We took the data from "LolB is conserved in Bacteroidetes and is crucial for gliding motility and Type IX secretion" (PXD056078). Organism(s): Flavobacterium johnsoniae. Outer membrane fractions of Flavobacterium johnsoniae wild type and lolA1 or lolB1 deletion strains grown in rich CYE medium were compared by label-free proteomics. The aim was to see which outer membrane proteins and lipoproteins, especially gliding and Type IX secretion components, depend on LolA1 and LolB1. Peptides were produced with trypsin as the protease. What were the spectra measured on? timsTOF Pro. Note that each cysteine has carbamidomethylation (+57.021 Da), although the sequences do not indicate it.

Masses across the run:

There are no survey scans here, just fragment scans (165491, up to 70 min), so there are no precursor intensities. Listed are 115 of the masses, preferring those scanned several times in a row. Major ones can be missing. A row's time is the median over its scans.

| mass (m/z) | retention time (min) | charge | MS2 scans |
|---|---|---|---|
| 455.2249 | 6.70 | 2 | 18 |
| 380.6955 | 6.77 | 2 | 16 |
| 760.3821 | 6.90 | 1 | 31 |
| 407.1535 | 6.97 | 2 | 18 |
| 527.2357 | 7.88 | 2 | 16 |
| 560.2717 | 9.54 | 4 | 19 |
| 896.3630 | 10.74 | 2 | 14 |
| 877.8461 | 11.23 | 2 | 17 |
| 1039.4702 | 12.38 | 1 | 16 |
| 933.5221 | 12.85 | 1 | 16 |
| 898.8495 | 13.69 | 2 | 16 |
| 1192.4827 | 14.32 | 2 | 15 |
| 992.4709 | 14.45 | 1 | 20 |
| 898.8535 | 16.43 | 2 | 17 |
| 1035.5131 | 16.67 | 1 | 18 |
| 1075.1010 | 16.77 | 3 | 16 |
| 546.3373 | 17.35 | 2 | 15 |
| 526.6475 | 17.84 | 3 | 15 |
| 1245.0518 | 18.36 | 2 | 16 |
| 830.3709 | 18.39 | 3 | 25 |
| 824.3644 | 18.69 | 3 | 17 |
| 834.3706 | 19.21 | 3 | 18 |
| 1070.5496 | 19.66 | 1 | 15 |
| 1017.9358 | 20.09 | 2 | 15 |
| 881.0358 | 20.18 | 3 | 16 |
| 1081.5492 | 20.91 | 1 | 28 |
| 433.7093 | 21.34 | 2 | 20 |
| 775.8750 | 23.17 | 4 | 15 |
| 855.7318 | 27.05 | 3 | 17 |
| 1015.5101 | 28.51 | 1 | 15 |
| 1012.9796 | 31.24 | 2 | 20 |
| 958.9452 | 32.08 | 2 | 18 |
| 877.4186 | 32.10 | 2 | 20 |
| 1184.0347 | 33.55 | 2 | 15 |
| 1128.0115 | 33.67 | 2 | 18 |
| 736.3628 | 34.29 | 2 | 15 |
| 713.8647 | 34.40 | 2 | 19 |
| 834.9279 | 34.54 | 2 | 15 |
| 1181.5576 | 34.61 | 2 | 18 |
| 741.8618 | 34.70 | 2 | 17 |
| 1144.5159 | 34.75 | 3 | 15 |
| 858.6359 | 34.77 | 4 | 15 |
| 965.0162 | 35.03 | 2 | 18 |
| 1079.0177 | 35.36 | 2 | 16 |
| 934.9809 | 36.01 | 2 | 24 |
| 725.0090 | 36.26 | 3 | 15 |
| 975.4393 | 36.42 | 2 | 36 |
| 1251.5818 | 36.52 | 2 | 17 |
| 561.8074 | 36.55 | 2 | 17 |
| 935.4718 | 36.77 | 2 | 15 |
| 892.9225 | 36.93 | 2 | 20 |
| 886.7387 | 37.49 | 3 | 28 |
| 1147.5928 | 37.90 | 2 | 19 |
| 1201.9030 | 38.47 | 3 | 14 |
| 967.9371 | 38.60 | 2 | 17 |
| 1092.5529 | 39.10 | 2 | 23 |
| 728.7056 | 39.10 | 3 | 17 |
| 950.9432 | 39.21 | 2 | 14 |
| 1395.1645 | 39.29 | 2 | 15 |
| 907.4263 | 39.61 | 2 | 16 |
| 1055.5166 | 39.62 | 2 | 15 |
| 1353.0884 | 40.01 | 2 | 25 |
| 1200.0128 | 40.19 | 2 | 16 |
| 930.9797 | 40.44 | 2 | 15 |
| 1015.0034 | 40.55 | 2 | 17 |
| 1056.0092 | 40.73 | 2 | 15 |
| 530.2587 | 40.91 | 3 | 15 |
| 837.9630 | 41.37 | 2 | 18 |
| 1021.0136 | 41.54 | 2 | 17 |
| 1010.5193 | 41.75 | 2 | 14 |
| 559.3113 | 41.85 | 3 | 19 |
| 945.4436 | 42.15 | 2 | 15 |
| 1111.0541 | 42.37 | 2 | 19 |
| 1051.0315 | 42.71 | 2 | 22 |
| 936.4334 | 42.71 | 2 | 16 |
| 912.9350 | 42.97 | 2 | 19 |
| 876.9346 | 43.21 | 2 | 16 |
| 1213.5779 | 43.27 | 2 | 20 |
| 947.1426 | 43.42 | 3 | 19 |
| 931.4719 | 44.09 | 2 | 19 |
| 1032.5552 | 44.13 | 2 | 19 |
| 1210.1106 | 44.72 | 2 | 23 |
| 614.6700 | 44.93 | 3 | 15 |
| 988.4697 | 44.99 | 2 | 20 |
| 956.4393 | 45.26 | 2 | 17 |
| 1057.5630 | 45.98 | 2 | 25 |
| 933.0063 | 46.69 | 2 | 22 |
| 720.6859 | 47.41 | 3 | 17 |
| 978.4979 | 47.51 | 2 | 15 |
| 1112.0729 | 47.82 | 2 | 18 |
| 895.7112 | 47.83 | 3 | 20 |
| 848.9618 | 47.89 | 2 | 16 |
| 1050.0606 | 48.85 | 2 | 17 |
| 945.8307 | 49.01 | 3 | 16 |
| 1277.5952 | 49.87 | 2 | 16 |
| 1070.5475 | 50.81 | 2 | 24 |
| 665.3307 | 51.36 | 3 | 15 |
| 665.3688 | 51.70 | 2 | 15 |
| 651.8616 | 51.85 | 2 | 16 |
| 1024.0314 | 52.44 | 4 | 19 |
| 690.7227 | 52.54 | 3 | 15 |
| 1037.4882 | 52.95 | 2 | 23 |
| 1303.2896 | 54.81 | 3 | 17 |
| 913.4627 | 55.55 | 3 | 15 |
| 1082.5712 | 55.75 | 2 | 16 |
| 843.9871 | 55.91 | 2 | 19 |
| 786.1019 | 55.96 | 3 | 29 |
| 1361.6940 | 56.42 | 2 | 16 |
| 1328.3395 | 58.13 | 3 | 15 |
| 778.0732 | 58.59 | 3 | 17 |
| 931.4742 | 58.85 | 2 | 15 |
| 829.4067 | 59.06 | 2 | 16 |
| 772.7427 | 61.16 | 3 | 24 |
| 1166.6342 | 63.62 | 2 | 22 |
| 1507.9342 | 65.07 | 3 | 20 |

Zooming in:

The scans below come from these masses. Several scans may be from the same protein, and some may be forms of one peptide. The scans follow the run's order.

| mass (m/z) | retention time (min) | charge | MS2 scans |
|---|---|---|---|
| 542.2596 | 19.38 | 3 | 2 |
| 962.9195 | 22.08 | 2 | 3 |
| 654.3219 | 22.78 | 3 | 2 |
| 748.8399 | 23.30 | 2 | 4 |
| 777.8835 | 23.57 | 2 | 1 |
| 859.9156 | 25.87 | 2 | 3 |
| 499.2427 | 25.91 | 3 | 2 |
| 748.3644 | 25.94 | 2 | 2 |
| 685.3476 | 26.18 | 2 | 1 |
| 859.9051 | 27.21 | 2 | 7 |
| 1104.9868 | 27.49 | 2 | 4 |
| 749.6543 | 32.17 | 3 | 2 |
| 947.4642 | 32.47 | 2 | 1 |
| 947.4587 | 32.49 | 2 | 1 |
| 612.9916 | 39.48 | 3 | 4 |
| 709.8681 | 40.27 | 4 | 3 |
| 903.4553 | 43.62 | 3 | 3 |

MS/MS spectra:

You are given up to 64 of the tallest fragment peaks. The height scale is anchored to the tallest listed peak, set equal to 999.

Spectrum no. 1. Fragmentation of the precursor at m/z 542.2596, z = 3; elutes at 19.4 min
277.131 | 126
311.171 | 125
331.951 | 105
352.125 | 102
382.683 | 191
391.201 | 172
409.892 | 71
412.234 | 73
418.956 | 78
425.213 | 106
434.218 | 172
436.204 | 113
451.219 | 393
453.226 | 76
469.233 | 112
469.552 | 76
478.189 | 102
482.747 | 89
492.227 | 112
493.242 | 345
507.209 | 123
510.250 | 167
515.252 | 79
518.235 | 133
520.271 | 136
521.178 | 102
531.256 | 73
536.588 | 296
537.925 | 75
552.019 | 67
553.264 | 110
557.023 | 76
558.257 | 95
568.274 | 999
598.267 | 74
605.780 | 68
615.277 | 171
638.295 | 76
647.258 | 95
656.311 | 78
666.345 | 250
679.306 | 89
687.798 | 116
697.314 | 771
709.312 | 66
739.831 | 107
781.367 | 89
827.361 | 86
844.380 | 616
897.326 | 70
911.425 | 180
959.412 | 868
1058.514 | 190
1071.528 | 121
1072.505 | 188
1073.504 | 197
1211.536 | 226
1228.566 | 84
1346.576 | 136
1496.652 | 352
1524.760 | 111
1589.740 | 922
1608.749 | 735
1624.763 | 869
Call: KEGHTLDFEGNYSK (0.99)
Source protein: TonB-dependent receptor, plug (Fjoh_0252, A5FND7)
Fragment matches:
382.683  b7-NH3++
391.201  b7++
434.218  b4-H2O+
493.242  y4-H2O+
536.588  precursor-NH3+++
553.264  b5+
568.274  y5+
605.780  b11-H2O++
666.345  b6+
679.306  y6-H2O+
687.798  b12-NH3++
697.314  y6+
739.831  b13++
827.361  y7-NH3+
844.380  y7+
911.425  b8-NH3+
959.412  y8+
1072.505  y9+
1073.504  y9+ iso1
1211.536  b11-NH3+
1228.566  b11+
1496.652  y13+
1624.763  precursor+

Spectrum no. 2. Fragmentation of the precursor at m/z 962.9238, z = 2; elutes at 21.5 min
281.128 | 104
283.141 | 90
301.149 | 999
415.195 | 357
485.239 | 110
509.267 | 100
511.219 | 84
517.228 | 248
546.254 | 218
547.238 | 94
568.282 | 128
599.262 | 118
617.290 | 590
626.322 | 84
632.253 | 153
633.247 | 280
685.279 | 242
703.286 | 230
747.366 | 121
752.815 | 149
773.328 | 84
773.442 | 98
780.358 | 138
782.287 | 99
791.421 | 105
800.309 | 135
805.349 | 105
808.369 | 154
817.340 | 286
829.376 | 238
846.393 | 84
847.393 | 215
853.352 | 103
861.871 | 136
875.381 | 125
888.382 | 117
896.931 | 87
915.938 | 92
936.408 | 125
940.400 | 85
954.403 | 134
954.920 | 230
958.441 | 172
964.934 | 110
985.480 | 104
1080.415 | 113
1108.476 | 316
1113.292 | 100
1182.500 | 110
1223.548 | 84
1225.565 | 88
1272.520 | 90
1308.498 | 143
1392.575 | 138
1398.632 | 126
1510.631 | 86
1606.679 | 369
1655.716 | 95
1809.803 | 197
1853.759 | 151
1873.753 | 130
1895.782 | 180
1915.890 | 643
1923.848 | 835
Call: TAESQDANFDTQTTNPAN (0.90)
Source protein: TonB-dependent receptor, plug (Fjoh_0252, A5FND7)
Fragment matches:
283.141  y3-H2O+
301.149  y3+
415.195  y4+
517.228  b5+
617.290  y6+
632.253  b6+
685.279  b7-H2O+
703.286  b7+
800.309  b8-NH3+
817.340  b8+
829.376  y8-NH3+
846.393  y8+
954.403  precursor-NH3++
1108.476  y10+
1392.575  b13-NH3+
1510.631  b14+
1606.679  b15-H2O+

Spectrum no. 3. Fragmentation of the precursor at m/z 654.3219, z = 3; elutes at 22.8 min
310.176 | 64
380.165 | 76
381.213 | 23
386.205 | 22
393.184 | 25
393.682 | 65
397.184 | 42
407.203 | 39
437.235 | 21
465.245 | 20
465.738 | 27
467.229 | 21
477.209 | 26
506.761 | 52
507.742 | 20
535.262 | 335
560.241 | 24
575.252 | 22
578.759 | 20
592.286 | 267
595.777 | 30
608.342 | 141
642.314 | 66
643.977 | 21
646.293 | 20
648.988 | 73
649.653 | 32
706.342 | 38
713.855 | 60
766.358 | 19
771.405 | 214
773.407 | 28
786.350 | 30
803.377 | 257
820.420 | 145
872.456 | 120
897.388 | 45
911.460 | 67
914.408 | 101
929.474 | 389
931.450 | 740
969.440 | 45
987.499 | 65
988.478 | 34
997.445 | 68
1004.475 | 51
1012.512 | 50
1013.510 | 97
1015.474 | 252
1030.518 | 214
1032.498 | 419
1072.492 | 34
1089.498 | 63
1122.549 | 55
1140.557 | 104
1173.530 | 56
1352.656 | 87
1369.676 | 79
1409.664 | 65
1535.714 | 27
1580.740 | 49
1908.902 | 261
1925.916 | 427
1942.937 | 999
Call: SRYQGPNQTGTYNLAYK (0.99)
Source protein: TonB-dependent receptor, plug (Fjoh_0252, A5FND7)
Fragment matches:
310.176  y2+
381.213  y3+
386.205  y6++
393.184  b7-H2O++
393.682  b7-NH3++
397.184  internal QGPN
407.203  b3+
465.245  y8++
506.761  y9-H2O++
507.742  b9-H2O++
535.262  b4+
575.252  b5-NH3+
592.286  b5+
595.777  b11++
608.342  y5+
713.855  y13++
771.405  y6+
786.350  b7-NH3+
803.377  b7+
872.456  y7+
911.460  y8-H2O+
914.408  b8-NH3+
929.474  y8+
931.450  b8+
1012.512  y9-H2O+
1013.510  y9-NH3+
1015.474  b9-NH3+
1030.518  y9+
1032.498  b9+
1072.492  b10-NH3+
1089.498  b10+
1140.557  y10-H2O+
1173.530  b11-NH3+
1352.656  y12-NH3+
1369.676  y12+
1409.664  y13-NH3+
1580.740  b14+

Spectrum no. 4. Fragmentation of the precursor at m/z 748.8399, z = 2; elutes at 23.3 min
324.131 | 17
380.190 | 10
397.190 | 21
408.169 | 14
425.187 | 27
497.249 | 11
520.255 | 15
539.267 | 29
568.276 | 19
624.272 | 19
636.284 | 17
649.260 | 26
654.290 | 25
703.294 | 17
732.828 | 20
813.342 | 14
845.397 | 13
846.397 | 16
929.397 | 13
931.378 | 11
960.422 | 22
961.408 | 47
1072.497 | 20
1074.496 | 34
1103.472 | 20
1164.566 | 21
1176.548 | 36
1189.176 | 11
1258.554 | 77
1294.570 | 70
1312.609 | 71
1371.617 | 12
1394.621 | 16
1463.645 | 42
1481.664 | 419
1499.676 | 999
Call: EGHTLDFEGNYSK (0.90)
Source protein: TonB-dependent receptor, plug (Fjoh_0252, A5FND7)
Fragment matches:
324.131  b3+
520.255  b5-H2O+
568.276  y5+
929.397  b8+
1072.497  y9+

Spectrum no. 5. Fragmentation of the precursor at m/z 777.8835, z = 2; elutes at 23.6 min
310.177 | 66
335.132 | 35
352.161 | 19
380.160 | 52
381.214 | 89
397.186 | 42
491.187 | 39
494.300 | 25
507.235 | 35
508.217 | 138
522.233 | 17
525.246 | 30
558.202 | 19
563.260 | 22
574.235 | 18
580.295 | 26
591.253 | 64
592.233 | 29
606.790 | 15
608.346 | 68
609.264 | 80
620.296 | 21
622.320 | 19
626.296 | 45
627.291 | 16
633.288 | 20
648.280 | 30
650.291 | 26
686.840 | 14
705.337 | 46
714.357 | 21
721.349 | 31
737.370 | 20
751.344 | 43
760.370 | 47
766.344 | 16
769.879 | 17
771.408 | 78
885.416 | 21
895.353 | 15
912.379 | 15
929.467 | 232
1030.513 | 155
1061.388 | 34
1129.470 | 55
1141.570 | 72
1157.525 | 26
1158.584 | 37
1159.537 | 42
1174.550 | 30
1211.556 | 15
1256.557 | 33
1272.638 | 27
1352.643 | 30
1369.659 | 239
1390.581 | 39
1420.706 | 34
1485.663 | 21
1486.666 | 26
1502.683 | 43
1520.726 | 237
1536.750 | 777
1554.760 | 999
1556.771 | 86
Compared with scan 3, this peptide measures about 406.19 Da lighter. The peaks in common include that scan's y2+, y3+, y5+, y6+, y8+, y9+ and y12+. Moved by the same mass: scan 3's b7+ to 397.186 (b4+ here), b8+ to 525.246 (b5+ here), b9+ to 626.296 (b6+ here), b14+ to 1174.550 (b11+ here).
Call: QGPNQTGTYNLAYK (0.99)
Source protein: TonB-dependent receptor, plug (Fjoh_0252, A5FND7)
Fragment matches:
310.177  y2+
380.160  b4-NH3+
381.214  y3+
397.186  b4+
494.300  y4+
507.235  b5-H2O+
508.217  b5-NH3+
525.246  b5+
608.346  y5+
609.264  b6-NH3+
626.296  b6+
705.337  y13-NH3++
766.344  b8-H2O+
771.408  y6+
929.467  y8+
1030.513  y9+
1141.570  y10-NH3+
1157.525  b11-NH3+
1158.584  y10+
1174.550  b11+
1272.638  y11+
1352.643  y12-NH3+
1369.659  y12+
1554.760  precursor+

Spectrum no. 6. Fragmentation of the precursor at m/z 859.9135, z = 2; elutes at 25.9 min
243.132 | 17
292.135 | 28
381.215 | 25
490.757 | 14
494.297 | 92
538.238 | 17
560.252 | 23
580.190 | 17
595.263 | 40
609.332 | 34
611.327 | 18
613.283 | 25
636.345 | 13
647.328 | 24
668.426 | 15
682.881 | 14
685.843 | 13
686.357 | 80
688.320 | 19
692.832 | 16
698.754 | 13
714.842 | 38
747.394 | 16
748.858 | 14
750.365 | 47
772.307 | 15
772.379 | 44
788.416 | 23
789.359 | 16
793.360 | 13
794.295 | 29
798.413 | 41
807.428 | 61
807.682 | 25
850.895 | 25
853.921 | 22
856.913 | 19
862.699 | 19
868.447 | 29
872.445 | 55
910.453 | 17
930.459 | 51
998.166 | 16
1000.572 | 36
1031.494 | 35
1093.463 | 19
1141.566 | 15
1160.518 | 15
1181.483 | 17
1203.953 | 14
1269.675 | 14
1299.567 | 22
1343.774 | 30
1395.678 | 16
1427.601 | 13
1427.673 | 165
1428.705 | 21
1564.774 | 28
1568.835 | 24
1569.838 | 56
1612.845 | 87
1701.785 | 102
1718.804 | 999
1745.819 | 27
Call: YQGPNQTGTYN[Deamidated]LAYK (0.98)
Source protein: TonB-dependent receptor, plug (Fjoh_0252, A5FND7)
Fragment matches:
292.135  b2+
381.215  y3+
494.297  y4+
560.252  b5+
609.332  y5+
685.843  y12++
772.379  y6+
789.359  b7+
850.895  precursor-H2O++
930.459  y8+
1031.494  y9+
1093.463  b10-NH3+
1141.566  y10-H2O+
1427.673  y13+
1718.804  precursor+

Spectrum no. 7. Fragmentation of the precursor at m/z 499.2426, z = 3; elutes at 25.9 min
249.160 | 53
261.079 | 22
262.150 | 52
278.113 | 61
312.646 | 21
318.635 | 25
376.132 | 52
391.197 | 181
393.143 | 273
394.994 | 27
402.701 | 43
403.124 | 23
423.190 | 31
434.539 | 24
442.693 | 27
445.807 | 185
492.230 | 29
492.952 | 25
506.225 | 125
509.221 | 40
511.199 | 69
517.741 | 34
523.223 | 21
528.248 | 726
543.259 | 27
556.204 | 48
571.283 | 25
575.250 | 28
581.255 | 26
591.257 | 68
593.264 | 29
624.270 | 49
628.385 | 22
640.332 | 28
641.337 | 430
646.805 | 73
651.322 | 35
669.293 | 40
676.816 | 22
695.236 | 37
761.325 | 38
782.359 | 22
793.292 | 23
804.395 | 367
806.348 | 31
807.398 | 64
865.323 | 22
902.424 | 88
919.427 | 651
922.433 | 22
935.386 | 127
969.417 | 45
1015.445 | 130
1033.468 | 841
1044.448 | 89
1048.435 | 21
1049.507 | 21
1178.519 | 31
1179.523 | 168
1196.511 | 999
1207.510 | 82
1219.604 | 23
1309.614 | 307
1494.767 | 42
Call: SVIYNDYIHESR (0.99)
Source protein: TonB-dependent receptor, plug (Fjoh_0252, A5FND7)
Fragment matches:
262.150  y2+
278.113  internal YN
391.197  y3+
402.701  y6++
506.225  internal IYND
528.248  y4+
556.204  internal YNDY
641.337  y5+
646.805  y10-NH3++
804.395  y6+
919.427  y7+
1015.445  y8-H2O+
1033.468  y8+
1178.519  y9-H2O+
1179.523  y9-NH3+
1196.511  y9+
1309.614  y10+

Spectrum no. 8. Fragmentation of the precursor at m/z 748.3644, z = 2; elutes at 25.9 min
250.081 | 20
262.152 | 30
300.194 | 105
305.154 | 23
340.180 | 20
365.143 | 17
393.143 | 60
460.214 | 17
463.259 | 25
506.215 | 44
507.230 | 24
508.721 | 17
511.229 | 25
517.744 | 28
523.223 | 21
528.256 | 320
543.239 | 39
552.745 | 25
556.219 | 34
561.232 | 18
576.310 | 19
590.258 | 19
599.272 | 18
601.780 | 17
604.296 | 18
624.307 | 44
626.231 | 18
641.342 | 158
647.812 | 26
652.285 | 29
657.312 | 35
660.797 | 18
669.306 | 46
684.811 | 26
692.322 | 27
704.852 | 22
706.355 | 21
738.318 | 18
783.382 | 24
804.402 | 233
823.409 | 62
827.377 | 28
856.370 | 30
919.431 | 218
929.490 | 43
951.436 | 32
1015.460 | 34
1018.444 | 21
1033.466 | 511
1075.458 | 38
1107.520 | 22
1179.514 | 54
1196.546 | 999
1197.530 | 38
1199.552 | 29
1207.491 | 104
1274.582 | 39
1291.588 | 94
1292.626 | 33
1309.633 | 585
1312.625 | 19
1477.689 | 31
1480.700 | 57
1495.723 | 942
The same neutral mass as scan 7, in a different charge state and at about the same time. Shared peaks include that scan's y2+, y4+, y5+, y6+, y7+, y8+ and y10+.
Call: SVIYNDYIHESR (0.99)
Source protein: TonB-dependent receptor, plug (Fjoh_0252, A5FND7)
Fragment matches:
262.152  y2+
300.194  b3+
393.143  internal YND
460.214  y7++
463.259  b4+
508.721  y8-NH3++
511.229  y4-NH3+
528.256  y4+
590.258  y9-NH3++
624.307  y5-NH3+
641.342  y5+
692.322  b6+
704.852  y11++
804.402  y6+
919.431  y7+
951.436  b8-NH3+
1015.460  y8-H2O+
1033.466  y8+
1179.514  y9-NH3+
1196.546  y9+
1309.633  y10+
1495.723  precursor+

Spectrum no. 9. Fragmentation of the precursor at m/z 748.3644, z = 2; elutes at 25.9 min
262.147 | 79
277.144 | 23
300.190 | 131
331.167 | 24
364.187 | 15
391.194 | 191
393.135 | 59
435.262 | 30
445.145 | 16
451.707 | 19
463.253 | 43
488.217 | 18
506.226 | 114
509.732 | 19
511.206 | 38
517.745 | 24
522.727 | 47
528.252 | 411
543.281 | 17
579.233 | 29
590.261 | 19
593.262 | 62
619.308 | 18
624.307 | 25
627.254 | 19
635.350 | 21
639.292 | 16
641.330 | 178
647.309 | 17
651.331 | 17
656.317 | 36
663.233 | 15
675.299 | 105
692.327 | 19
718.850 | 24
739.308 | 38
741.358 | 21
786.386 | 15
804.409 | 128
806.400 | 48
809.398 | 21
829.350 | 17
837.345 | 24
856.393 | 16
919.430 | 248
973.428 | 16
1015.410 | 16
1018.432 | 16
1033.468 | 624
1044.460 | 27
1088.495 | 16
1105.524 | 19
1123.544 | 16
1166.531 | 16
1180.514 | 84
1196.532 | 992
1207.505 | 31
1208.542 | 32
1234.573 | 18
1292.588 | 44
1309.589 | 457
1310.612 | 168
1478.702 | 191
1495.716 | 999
The same precursor as scan 8 and at about the same time. Shared peaks include scan 8's b6+, y2+, y4+, y5+, y6+, y7+, y8+ and y9+.
Call: SVIYNDYIHESR (0.99)
Source protein: TonB-dependent receptor, plug (Fjoh_0252, A5FND7)
Fragment matches:
262.147  y2+
300.190  b3+
391.194  y3+
435.262  a4+
451.707  y7-NH3++
463.253  b4+
506.226  internal IYND
528.252  y4+
590.261  y9-NH3++
624.307  y5-NH3+
641.330  y5+
675.299  b6-NH3+
692.327  b6+
786.386  y6-H2O+
804.409  y6+
919.430  y7+
1033.468  y8+
1088.495  b9-NH3+
1105.524  b9+
1196.532  y9+
1234.573  b10+
1292.588  y10-NH3+
1495.716  precursor+

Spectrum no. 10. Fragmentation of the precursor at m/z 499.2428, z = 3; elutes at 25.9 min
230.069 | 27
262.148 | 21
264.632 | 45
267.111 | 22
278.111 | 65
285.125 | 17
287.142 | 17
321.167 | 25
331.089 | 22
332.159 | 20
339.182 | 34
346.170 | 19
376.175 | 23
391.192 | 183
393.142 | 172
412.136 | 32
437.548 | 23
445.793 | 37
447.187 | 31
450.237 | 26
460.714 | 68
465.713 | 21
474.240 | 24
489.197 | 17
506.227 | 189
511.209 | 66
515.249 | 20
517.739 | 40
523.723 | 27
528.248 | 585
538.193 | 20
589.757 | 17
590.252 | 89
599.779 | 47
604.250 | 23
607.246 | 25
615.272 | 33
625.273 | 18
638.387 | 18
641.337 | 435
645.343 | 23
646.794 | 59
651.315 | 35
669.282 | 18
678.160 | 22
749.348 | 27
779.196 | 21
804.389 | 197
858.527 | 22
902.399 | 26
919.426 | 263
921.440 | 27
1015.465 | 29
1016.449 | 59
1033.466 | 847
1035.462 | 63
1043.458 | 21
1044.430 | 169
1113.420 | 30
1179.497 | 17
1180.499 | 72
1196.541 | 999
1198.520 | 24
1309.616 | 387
The same precursor as scan 7 and at about the same time. Recurring here: scan 7's y2+, y3+, y4+, y5+, y6+, y7+, y8+ and y10+.
Call: SVIYNDYIHESR (0.99)
Source protein: TonB-dependent receptor, plug (Fjoh_0252, A5FND7)
Fragment matches:
262.148  y2+
264.632  y4++
278.111  internal YN
321.167  y5++
391.192  y3+
393.142  internal YND
528.248  y4+
589.757  y9-H2O++
590.252  y9-NH3++
641.337  y5+
646.794  y10-NH3++
804.389  y6+
902.399  y7-NH3+
919.426  y7+
1015.465  y8-H2O+
1016.449  y8-NH3+
1033.466  y8+
1179.497  y9-NH3+
1196.541  y9+
1309.616  y10+

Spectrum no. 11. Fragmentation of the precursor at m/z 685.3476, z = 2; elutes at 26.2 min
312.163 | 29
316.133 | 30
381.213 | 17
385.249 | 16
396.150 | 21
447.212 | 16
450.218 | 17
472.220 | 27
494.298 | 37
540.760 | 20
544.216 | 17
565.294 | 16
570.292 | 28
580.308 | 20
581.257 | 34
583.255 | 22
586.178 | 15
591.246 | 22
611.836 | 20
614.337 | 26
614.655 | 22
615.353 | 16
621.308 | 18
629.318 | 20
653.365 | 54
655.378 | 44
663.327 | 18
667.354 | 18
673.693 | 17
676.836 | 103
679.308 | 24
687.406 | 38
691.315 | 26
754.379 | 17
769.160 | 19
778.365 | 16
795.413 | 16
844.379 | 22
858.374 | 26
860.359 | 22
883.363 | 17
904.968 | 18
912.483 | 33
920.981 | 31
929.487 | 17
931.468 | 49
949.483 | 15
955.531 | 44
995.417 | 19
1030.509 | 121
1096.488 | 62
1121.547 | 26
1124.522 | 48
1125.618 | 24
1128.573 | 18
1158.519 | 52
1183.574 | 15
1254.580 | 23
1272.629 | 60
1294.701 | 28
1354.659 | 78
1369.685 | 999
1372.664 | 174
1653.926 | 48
Compared with scan 5, this peptide measures about 185.07 Da lighter. Shared peaks include that scan's y3+, y4+, y8+, y9+ and y11+.
Call: PNQTGTYNLAYK (0.65)
Source protein: TonB-dependent receptor, plug (Fjoh_0252, A5FND7), if the peptide is right
Fragment matches:
312.163  a3+
381.213  y3+
494.298  y4+
581.257  b6-H2O+
676.836  precursor-NH3++
754.379  y6-NH3+
858.374  b8-H2O+
929.487  y8+
1030.509  y9+
1272.629  y11+
1369.685  precursor+

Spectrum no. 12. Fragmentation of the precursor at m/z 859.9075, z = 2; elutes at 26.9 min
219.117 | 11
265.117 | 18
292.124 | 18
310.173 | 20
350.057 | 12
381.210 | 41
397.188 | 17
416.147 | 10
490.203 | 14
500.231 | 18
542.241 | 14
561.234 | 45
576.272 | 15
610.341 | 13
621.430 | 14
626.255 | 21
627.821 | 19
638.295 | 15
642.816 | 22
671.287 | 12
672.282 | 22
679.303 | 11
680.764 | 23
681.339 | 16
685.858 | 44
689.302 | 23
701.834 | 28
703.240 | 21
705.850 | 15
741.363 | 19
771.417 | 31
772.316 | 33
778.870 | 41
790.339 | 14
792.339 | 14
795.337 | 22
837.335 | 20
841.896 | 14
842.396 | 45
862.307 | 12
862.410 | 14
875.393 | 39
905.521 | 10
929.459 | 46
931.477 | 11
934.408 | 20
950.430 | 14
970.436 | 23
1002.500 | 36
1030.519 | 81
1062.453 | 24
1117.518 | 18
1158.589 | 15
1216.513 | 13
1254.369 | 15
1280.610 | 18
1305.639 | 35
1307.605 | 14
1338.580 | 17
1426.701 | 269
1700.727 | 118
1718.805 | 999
Against scan 5, the neutral mass is about 164.05 Da heavier. The peaks in common include scan 5's y2+, y3+, y6+, y8+, y9+ and y10+. Shifted by that mass: scan 5's b4+ to 561.234 (b5+ here), b5+ to 689.302 (b6+ here), b6+ to 790.339 (b7+ here), b11+ to 1338.580 (b12+ here).
Call: YQ[Deamidated]GPNQTGTYNLAYK (0.85); else YQGPNQTGTYNLAYK selected as M+1 (0.05); else YQGPN[Deamidated]QTGTYNLAYK (0.05)
Source protein: TonB-dependent receptor, plug (Fjoh_0252, A5FND7)
Fragment matches (best match):
265.117  a2+
310.173  y2+
381.210  y3+
561.234  b5+
627.821  y11-H2O++
671.287  b6-H2O+
689.302  b6+
771.417  y6+
772.316  b7-H2O+
790.339  b7+
929.459  y8+
1030.519  y9+
1158.589  y10+
1338.580  b12+
1426.701  y13+
1718.805  precursor+

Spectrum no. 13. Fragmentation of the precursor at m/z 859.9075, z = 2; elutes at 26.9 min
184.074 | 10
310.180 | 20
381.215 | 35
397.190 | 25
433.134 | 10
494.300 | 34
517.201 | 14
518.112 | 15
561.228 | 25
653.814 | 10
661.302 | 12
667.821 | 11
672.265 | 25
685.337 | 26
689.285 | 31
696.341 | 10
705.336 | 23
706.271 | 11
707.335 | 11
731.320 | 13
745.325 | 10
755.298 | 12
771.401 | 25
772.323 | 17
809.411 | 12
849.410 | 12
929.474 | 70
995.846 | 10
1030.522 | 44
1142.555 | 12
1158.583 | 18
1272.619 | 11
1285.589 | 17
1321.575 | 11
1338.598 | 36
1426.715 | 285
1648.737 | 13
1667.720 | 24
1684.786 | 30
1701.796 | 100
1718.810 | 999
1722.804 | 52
The same precursor as scan 12 and at about the same time. Shared peaks include that scan's b12+, y2+, y3+, y6+, y8+, y9+, y10+ and y13+.
Call: YQ[Deamidated]GPNQTGTYNLAYK (0.98)
Source protein: TonB-dependent receptor, plug (Fjoh_0252, A5FND7)
Fragment matches:
310.180  y2+
381.215  y3+
494.300  y4+
561.228  b5+
672.265  b6-NH3+
685.337  y12++
689.285  b6+
705.336  y13-NH3++
771.401  y6+
772.323  b7-H2O+
929.474  y8+
1030.522  y9+
1158.583  y10+
1272.619  y11+
1321.575  b12-NH3+
1338.598  b12+
1426.715  y13+
1718.810  precursor+

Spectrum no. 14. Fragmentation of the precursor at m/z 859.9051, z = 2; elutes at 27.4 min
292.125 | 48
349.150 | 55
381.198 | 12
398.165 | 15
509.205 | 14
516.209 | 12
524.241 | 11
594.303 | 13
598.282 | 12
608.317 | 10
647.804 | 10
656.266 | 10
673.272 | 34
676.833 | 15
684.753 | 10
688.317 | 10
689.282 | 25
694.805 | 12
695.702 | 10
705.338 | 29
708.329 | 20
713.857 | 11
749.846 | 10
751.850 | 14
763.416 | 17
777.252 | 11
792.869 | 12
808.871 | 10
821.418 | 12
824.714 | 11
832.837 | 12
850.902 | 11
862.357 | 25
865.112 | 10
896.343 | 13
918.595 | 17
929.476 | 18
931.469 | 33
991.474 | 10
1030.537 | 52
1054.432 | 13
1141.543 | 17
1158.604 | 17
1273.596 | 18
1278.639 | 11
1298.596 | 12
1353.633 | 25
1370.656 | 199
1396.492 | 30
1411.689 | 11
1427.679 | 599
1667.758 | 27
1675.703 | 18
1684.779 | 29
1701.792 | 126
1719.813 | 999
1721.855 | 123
Call: YQGPNQ[Deamidated]TGTYNLAYK (0.40); else YQGPN[Deamidated]QTGTYNLAYK (0.30)
The doubt is over which residue is modified.
Source protein: TonB-dependent receptor, plug (Fjoh_0252, A5FND7), if the peptide is right
Fragment matches (best match):
292.125  b2+
349.150  b3+
398.165  internal GPNQ[Deamidated]
676.833  y12-H2O++
689.282  b6+
705.338  y13-H2O++
850.902  precursor-H2O++
929.476  y8+
1030.537  y9+
1141.543  y10-H2O+
1273.596  y11+
1353.633  y12-NH3+
1370.656  y12+
1427.679  y13+

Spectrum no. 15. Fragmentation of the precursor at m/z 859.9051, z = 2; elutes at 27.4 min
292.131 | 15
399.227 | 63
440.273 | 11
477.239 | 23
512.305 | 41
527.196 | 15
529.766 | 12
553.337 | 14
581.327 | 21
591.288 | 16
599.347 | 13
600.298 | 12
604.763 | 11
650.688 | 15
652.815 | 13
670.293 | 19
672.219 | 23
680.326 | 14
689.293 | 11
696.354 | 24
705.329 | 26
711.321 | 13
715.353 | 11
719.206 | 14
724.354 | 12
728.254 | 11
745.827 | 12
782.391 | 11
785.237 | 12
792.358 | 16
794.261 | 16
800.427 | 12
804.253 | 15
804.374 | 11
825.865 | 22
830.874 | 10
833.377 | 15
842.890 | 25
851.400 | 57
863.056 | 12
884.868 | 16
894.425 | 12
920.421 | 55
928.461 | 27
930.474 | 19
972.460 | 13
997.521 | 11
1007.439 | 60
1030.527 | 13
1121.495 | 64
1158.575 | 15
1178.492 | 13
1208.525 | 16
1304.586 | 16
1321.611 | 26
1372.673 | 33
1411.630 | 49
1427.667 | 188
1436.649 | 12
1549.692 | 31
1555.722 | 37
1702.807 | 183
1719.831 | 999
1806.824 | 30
Call: YQGPN[Deamidated]QTGTYNLAYK (0.30)
Source protein: TonB-dependent receptor, plug (Fjoh_0252, A5FND7), if the peptide is right
Fragment matches:
292.131  b2+
689.293  b6+
705.329  y13-H2O++
851.400  precursor-NH3++
1030.527  y9+
1158.575  y10+
1427.667  y13+
1555.722  y14+

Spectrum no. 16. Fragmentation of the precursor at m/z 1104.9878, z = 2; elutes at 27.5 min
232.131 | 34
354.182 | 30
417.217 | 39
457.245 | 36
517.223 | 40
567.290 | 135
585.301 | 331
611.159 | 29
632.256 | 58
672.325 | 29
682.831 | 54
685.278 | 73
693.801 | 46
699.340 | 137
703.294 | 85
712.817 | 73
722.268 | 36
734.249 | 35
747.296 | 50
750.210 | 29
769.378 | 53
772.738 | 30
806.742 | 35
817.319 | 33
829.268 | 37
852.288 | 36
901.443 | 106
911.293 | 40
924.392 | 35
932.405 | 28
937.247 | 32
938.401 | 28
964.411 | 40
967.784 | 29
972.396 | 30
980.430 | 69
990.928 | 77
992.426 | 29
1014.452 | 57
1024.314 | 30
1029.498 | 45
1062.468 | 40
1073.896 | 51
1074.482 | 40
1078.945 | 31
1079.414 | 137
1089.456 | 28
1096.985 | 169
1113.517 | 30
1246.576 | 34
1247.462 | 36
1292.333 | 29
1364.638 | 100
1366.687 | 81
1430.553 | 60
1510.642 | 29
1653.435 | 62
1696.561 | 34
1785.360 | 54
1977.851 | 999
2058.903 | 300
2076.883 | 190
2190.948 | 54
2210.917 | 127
Relative to scan 2, the neutral mass is about 284.13 Da heavier. Recurring here: scan 2's b5+, b6+, b7+ and b14+.
Call: TAESQDANFDTQTTNPANAVN (0.99)
Source protein: TonB-dependent receptor, plug (Fjoh_0252, A5FND7)
Fragment matches:
232.131  y2+
417.217  y4+
517.223  b5+
585.301  y6+
632.256  b6+
685.278  b7-H2O+
699.340  y7+
703.294  b7+
817.319  b8+
901.443  y9+
964.411  b9+
1029.498  y10+
1079.414  b10+
1113.517  y11-NH3+
1510.642  b14+
1977.851  b19+
2058.903  b20-H2O+
2076.883  b20+

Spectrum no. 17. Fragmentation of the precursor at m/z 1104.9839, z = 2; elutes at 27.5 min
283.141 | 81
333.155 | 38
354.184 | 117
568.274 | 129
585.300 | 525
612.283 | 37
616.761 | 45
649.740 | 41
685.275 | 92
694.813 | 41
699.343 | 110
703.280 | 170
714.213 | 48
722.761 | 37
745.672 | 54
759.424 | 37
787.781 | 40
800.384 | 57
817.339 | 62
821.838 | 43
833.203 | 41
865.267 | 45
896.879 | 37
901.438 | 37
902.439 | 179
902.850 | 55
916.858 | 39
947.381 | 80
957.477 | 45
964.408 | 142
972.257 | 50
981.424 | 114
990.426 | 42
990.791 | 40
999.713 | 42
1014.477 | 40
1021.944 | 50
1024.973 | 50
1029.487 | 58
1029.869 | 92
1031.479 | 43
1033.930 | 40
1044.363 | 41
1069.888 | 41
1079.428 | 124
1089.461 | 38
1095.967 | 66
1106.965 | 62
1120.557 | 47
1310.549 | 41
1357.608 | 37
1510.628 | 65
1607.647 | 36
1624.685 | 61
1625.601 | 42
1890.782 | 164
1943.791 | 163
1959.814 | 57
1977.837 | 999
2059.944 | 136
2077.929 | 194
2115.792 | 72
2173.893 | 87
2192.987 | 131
The same precursor as scan 16 and at about the same time. The peaks in common include scan 16's b9+, b10+, b14+, b19+, y6+, y7+, y9+ and y10+.
Call: TAESQDANFDTQTTNPANAVN (0.99)
Source protein: TonB-dependent receptor, plug (Fjoh_0252, A5FND7)
Fragment matches:
283.141  internal NPA
333.155  internal ANF
568.274  y6-NH3+
585.300  y6+
685.275  b7-H2O+
699.343  y7+
703.280  b7+
800.384  y8+
817.339  b8+
901.438  y9+
947.381  b9-NH3+
964.408  b9+
1029.487  y10+
1079.428  b10+
1095.967  precursor-H2O++
1510.628  b14+
1607.647  b15-NH3+
1624.685  b15+
1890.782  y18-NH3+
1959.814  b19-H2O+
1977.837  b19+

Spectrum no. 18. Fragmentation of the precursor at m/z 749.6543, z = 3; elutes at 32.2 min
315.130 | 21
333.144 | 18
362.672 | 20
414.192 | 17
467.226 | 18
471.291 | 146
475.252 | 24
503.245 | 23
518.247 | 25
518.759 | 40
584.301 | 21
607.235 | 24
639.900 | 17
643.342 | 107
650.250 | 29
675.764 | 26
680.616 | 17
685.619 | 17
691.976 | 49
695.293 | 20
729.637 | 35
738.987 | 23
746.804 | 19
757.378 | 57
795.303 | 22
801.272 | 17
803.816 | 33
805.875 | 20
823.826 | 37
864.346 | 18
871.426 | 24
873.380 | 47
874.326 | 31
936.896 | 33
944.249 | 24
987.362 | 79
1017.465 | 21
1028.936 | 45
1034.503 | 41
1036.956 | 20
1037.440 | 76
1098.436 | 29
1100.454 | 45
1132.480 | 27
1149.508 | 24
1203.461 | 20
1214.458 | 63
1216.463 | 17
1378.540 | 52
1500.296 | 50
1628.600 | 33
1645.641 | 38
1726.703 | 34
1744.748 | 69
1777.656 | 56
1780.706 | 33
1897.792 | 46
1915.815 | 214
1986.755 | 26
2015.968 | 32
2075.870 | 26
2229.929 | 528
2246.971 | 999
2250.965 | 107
Call: SSGTGIVNTDIDYNNGDPNIK + an iron(III) ion in place of three protons (+52.911 Da) (site open) (0.90)
Source protein: TonB-dependent receptor, plug (Fjoh_0252, A5FND7)
Fragment matches:
315.130  b4-H2O+
333.144  b4+
471.291  y4+
475.252  a6+
503.245  b6+
584.301  b7-H2O+
643.342  y6+
757.378  y7+
864.346  y15-NH3++
871.426  y8+
1017.465  y9-NH3+
1034.503  y9+
1036.956  y19++
1098.436  b11+
1132.480  y10-NH3+
1149.508  y10+
1628.600  y14-NH3+
1645.641  y14+
1726.703  y15-H2O+
1897.792  y17-NH3+

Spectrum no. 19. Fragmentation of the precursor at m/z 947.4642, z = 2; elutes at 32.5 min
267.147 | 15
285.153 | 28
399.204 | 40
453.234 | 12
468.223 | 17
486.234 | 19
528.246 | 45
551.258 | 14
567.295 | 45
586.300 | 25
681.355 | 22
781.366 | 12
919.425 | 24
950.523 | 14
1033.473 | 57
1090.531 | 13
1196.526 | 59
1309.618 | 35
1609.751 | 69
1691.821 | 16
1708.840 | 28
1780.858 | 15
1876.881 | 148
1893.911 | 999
Relative to scan 8, the neutral mass is about 398.20 Da heavier. Shared peaks include scan 8's y4+, y7+, y8+, y9+ and y10+. Shifted by that mass: scan 8's b6+ to 1090.531 (b10+ here).
Call: NAVNSVIYNDYIHESR (0.99)
Source protein: TonB-dependent receptor, plug (Fjoh_0252, A5FND7)
Fragment matches:
267.147  b3-H2O+
285.153  b3+
399.204  b4+
468.223  b5-H2O+
486.234  b5+
528.246  y4+
567.295  b6-H2O+
681.355  b7-NH3+
919.425  y7+
1033.473  y8+
1090.531  b10+
1196.526  y9+
1309.618  y10+
1609.751  y13+
1691.821  y14-NH3+
1708.840  y14+
1893.911  precursor+

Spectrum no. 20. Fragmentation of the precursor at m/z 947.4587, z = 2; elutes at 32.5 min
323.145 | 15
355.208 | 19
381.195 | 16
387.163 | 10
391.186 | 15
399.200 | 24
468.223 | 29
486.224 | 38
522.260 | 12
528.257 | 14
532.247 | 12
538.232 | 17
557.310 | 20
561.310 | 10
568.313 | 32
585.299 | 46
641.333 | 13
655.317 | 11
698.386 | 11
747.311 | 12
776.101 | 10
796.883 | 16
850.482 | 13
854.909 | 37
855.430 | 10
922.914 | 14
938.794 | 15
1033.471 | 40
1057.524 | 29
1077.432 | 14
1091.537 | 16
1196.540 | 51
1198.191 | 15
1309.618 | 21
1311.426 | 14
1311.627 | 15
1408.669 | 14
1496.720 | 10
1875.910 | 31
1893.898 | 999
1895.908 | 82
The same precursor as scan 19 and at about the same time. The peaks in common include scan 19's b4+, b5+, y4+, y8+, y9+ and y10+.
Call: NAVNSVIYNDYIHESR (0.99)
Source protein: TonB-dependent receptor, plug (Fjoh_0252, A5FND7)
Fragment matches:
381.195  b4-H2O+
391.186  y3+
399.200  b4+
468.223  b5-H2O+
486.224  b5+
528.257  y4+
585.299  b6+
641.333  y5+
655.317  y10++
698.386  b7+
796.883  y13-NH3++
854.909  y14++
1033.471  y8+
1196.540  y9+
1309.618  y10+
1408.669  y11+
1893.898  precursor+

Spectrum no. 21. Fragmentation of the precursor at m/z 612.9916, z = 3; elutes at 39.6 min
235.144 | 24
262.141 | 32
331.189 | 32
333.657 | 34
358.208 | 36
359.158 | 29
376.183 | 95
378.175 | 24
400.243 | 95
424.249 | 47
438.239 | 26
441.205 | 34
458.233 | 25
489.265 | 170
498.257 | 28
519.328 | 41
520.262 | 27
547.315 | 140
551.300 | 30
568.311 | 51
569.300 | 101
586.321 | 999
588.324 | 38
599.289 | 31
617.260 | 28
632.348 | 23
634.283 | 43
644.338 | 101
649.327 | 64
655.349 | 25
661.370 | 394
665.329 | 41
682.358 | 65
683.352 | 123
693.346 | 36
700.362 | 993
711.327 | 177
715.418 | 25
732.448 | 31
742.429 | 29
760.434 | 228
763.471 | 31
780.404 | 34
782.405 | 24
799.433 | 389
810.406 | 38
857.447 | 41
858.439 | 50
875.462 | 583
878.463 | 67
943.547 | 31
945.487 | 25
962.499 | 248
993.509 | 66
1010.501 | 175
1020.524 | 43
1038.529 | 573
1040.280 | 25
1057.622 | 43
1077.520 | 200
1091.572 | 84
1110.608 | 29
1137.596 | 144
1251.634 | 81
Call: KLGTFNVDYVNPLNDK (0.99)
Source protein: TonB-dependent receptor, plug (Fjoh_0252, A5FND7)
Fragment matches:
262.141  y2+
331.189  b6++
359.158  y3-NH3+
376.183  y3+
438.239  b8++
489.265  y4+
519.328  a5+
547.315  b5+
568.311  y5-H2O+
569.300  b10++
586.321  y5+
644.338  b6-NH3+
661.370  b6+
682.358  y6-H2O+
700.362  y6+
742.429  b7-H2O+
760.434  b7+
782.405  y7-NH3+
799.433  y7+
857.447  b8-H2O+
858.439  b8-NH3+
875.462  b8+
962.499  y8+
1020.524  b9-H2O+
1038.529  b9+
1077.520  y9+
1137.596  b10+
1251.634  b11+

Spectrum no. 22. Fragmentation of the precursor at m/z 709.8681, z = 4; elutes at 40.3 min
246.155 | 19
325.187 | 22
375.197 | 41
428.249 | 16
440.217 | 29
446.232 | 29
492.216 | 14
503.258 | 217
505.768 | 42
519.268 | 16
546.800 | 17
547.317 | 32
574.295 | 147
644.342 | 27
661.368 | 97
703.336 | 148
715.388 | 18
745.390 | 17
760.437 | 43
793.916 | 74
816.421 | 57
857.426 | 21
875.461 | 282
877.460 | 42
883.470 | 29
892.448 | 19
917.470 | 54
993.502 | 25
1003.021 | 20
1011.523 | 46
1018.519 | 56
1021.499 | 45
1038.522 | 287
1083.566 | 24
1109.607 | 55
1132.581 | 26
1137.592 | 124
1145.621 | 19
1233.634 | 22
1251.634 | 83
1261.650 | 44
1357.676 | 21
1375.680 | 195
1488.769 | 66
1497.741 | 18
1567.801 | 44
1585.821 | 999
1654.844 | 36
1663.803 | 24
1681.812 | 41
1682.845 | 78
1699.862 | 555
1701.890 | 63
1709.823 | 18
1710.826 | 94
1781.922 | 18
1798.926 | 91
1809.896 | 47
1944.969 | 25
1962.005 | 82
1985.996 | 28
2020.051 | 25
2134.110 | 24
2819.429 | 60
Against scan 21, this peptide measures about 999.49 Da heavier. Shared peaks include that scan's b5+, b6+, b7+, b8+, b9+, b10+ and b11+. Moved by the same mass: scan 21's y2+ to 1261.650 (y12+ here), y3+ to 1375.680 (y13+ here), y4+ to 1488.769 (y14+ here), y5+ to 1585.821 (y15+ here), y6+ to 1699.862 (y16+ here).
Call: KLGTFNVDYVNPLNDKTTLEAGAEAR (0.99)
Source protein: TonB-dependent receptor, plug (Fjoh_0252, A5FND7)
Fragment matches:
246.155  y2+
325.187  internal NPL
375.197  y3+
440.217  internal PLND
446.232  y4+
503.258  y5+
547.317  b5+
574.295  y6+
644.342  b6-NH3+
661.368  b6+
703.336  y7+
760.437  b7+
816.421  y8+
875.461  b8+
917.470  y9+
1018.519  y10+
1021.499  b9-NH3+
1038.522  b9+
1137.592  b10+
1233.634  b11-H2O+
1251.634  b11+
1261.650  y12+
1357.676  y13-H2O+
1375.680  y13+
1488.769  y14+
1567.801  y15-H2O+
1585.821  y15+
1682.845  y16-NH3+
1699.862  y16+
1781.922  y17-NH3+
1798.926  y17+
1944.969  y18-NH3+
1962.005  y18+
2134.110  b19+

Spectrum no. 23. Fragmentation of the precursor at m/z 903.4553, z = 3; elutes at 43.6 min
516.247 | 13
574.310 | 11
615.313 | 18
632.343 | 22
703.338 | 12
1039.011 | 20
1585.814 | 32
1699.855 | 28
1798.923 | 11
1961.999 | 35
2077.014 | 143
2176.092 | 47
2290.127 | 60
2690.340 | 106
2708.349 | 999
Against scan 22, the neutral mass is about 128.10 Da lighter. Shared peaks include scan 22's y7+, y15+, y16+, y17+ and y18+. Moved by the same mass: scan 22's b7+ to 632.343 (b6+ here).
Call: LGTFNVDYVNPLNDKTTLEAGAEAR (0.90)
Source protein: TonB-dependent receptor, plug (Fjoh_0252, A5FND7)
Fragment matches:
516.247  b5-NH3+
615.313  b6-NH3+
632.343  b6+
703.338  y7+
1039.011  y19++
1585.814  y15+
1699.855  y16+
1798.923  y17+
1961.999  y18+
2077.014  y19+
2176.092  y20+
2290.127  y21+
2708.349  precursor+

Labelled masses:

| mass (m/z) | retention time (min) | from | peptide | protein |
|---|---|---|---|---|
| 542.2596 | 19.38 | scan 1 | KEGHTLDFEGNYSK | TonB-dependent receptor, plug (A5FND7) |
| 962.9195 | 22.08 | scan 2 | TAESQDANFDTQTTNPAN | TonB-dependent receptor, plug (A5FND7) |
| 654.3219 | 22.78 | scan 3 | SRYQGPNQTGTYNLAYK | TonB-dependent receptor, plug (A5FND7) |
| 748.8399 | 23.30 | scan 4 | EGHTLDFEGNYSK | TonB-dependent receptor, plug (A5FND7) |
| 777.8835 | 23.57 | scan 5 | QGPNQTGTYNLAYK | TonB-dependent receptor, plug (A5FND7) |
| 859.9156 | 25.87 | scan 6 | YQGPNQTGTYN[Deamidated]LAYK | TonB-dependent receptor, plug (A5FND7) |
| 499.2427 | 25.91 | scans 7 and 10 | SVIYNDYIHESR | TonB-dependent receptor, plug (A5FND7) |
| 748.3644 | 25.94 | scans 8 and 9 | SVIYNDYIHESR | TonB-dependent receptor, plug (A5FND7) |
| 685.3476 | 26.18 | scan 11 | PNQTGTYNLAYK (uncertain) | TonB-dependent receptor, plug (A5FND7), if the peptide is right |
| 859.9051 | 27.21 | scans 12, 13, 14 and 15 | YQ[Deamidated]GPNQTGTYNLAYK | TonB-dependent receptor, plug (A5FND7) |
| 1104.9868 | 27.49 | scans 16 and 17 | TAESQDANFDTQTTNPANAVN | TonB-dependent receptor, plug (A5FND7) |
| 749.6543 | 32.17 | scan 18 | SSGTGIVNTDIDYNNGDPNIK and an iron(III) ion in place of three protons (+52.911 Da), position not fixed by the fragments | TonB-dependent receptor, plug (A5FND7) |
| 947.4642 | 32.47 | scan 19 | NAVNSVIYNDYIHESR | TonB-dependent receptor, plug (A5FND7) |
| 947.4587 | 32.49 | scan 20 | NAVNSVIYNDYIHESR | TonB-dependent receptor, plug (A5FND7) |
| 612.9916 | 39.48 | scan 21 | KLGTFNVDYVNPLNDK | TonB-dependent receptor, plug (A5FND7) |
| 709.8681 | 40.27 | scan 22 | KLGTFNVDYVNPLNDKTTLEAGAEAR | TonB-dependent receptor, plug (A5FND7) |
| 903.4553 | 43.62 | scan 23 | LGTFNVDYVNPLNDKTTLEAGAEAR | TonB-dependent receptor, plug (A5FND7) |

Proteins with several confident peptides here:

- Scans 1, 2, 3, 4, 5, 6, 7, 8, 9, 10, 12, 13, 16, 17, 18, 19, 20, 21, 22 and 23: 13 peptides of TonB-dependent receptor, plug (Fjoh_0252, A5FND7). These scans cover residues 323-343, 349-365 and 370-442 of its 805 residues. Scans 11, 14 and 15 may belong here too.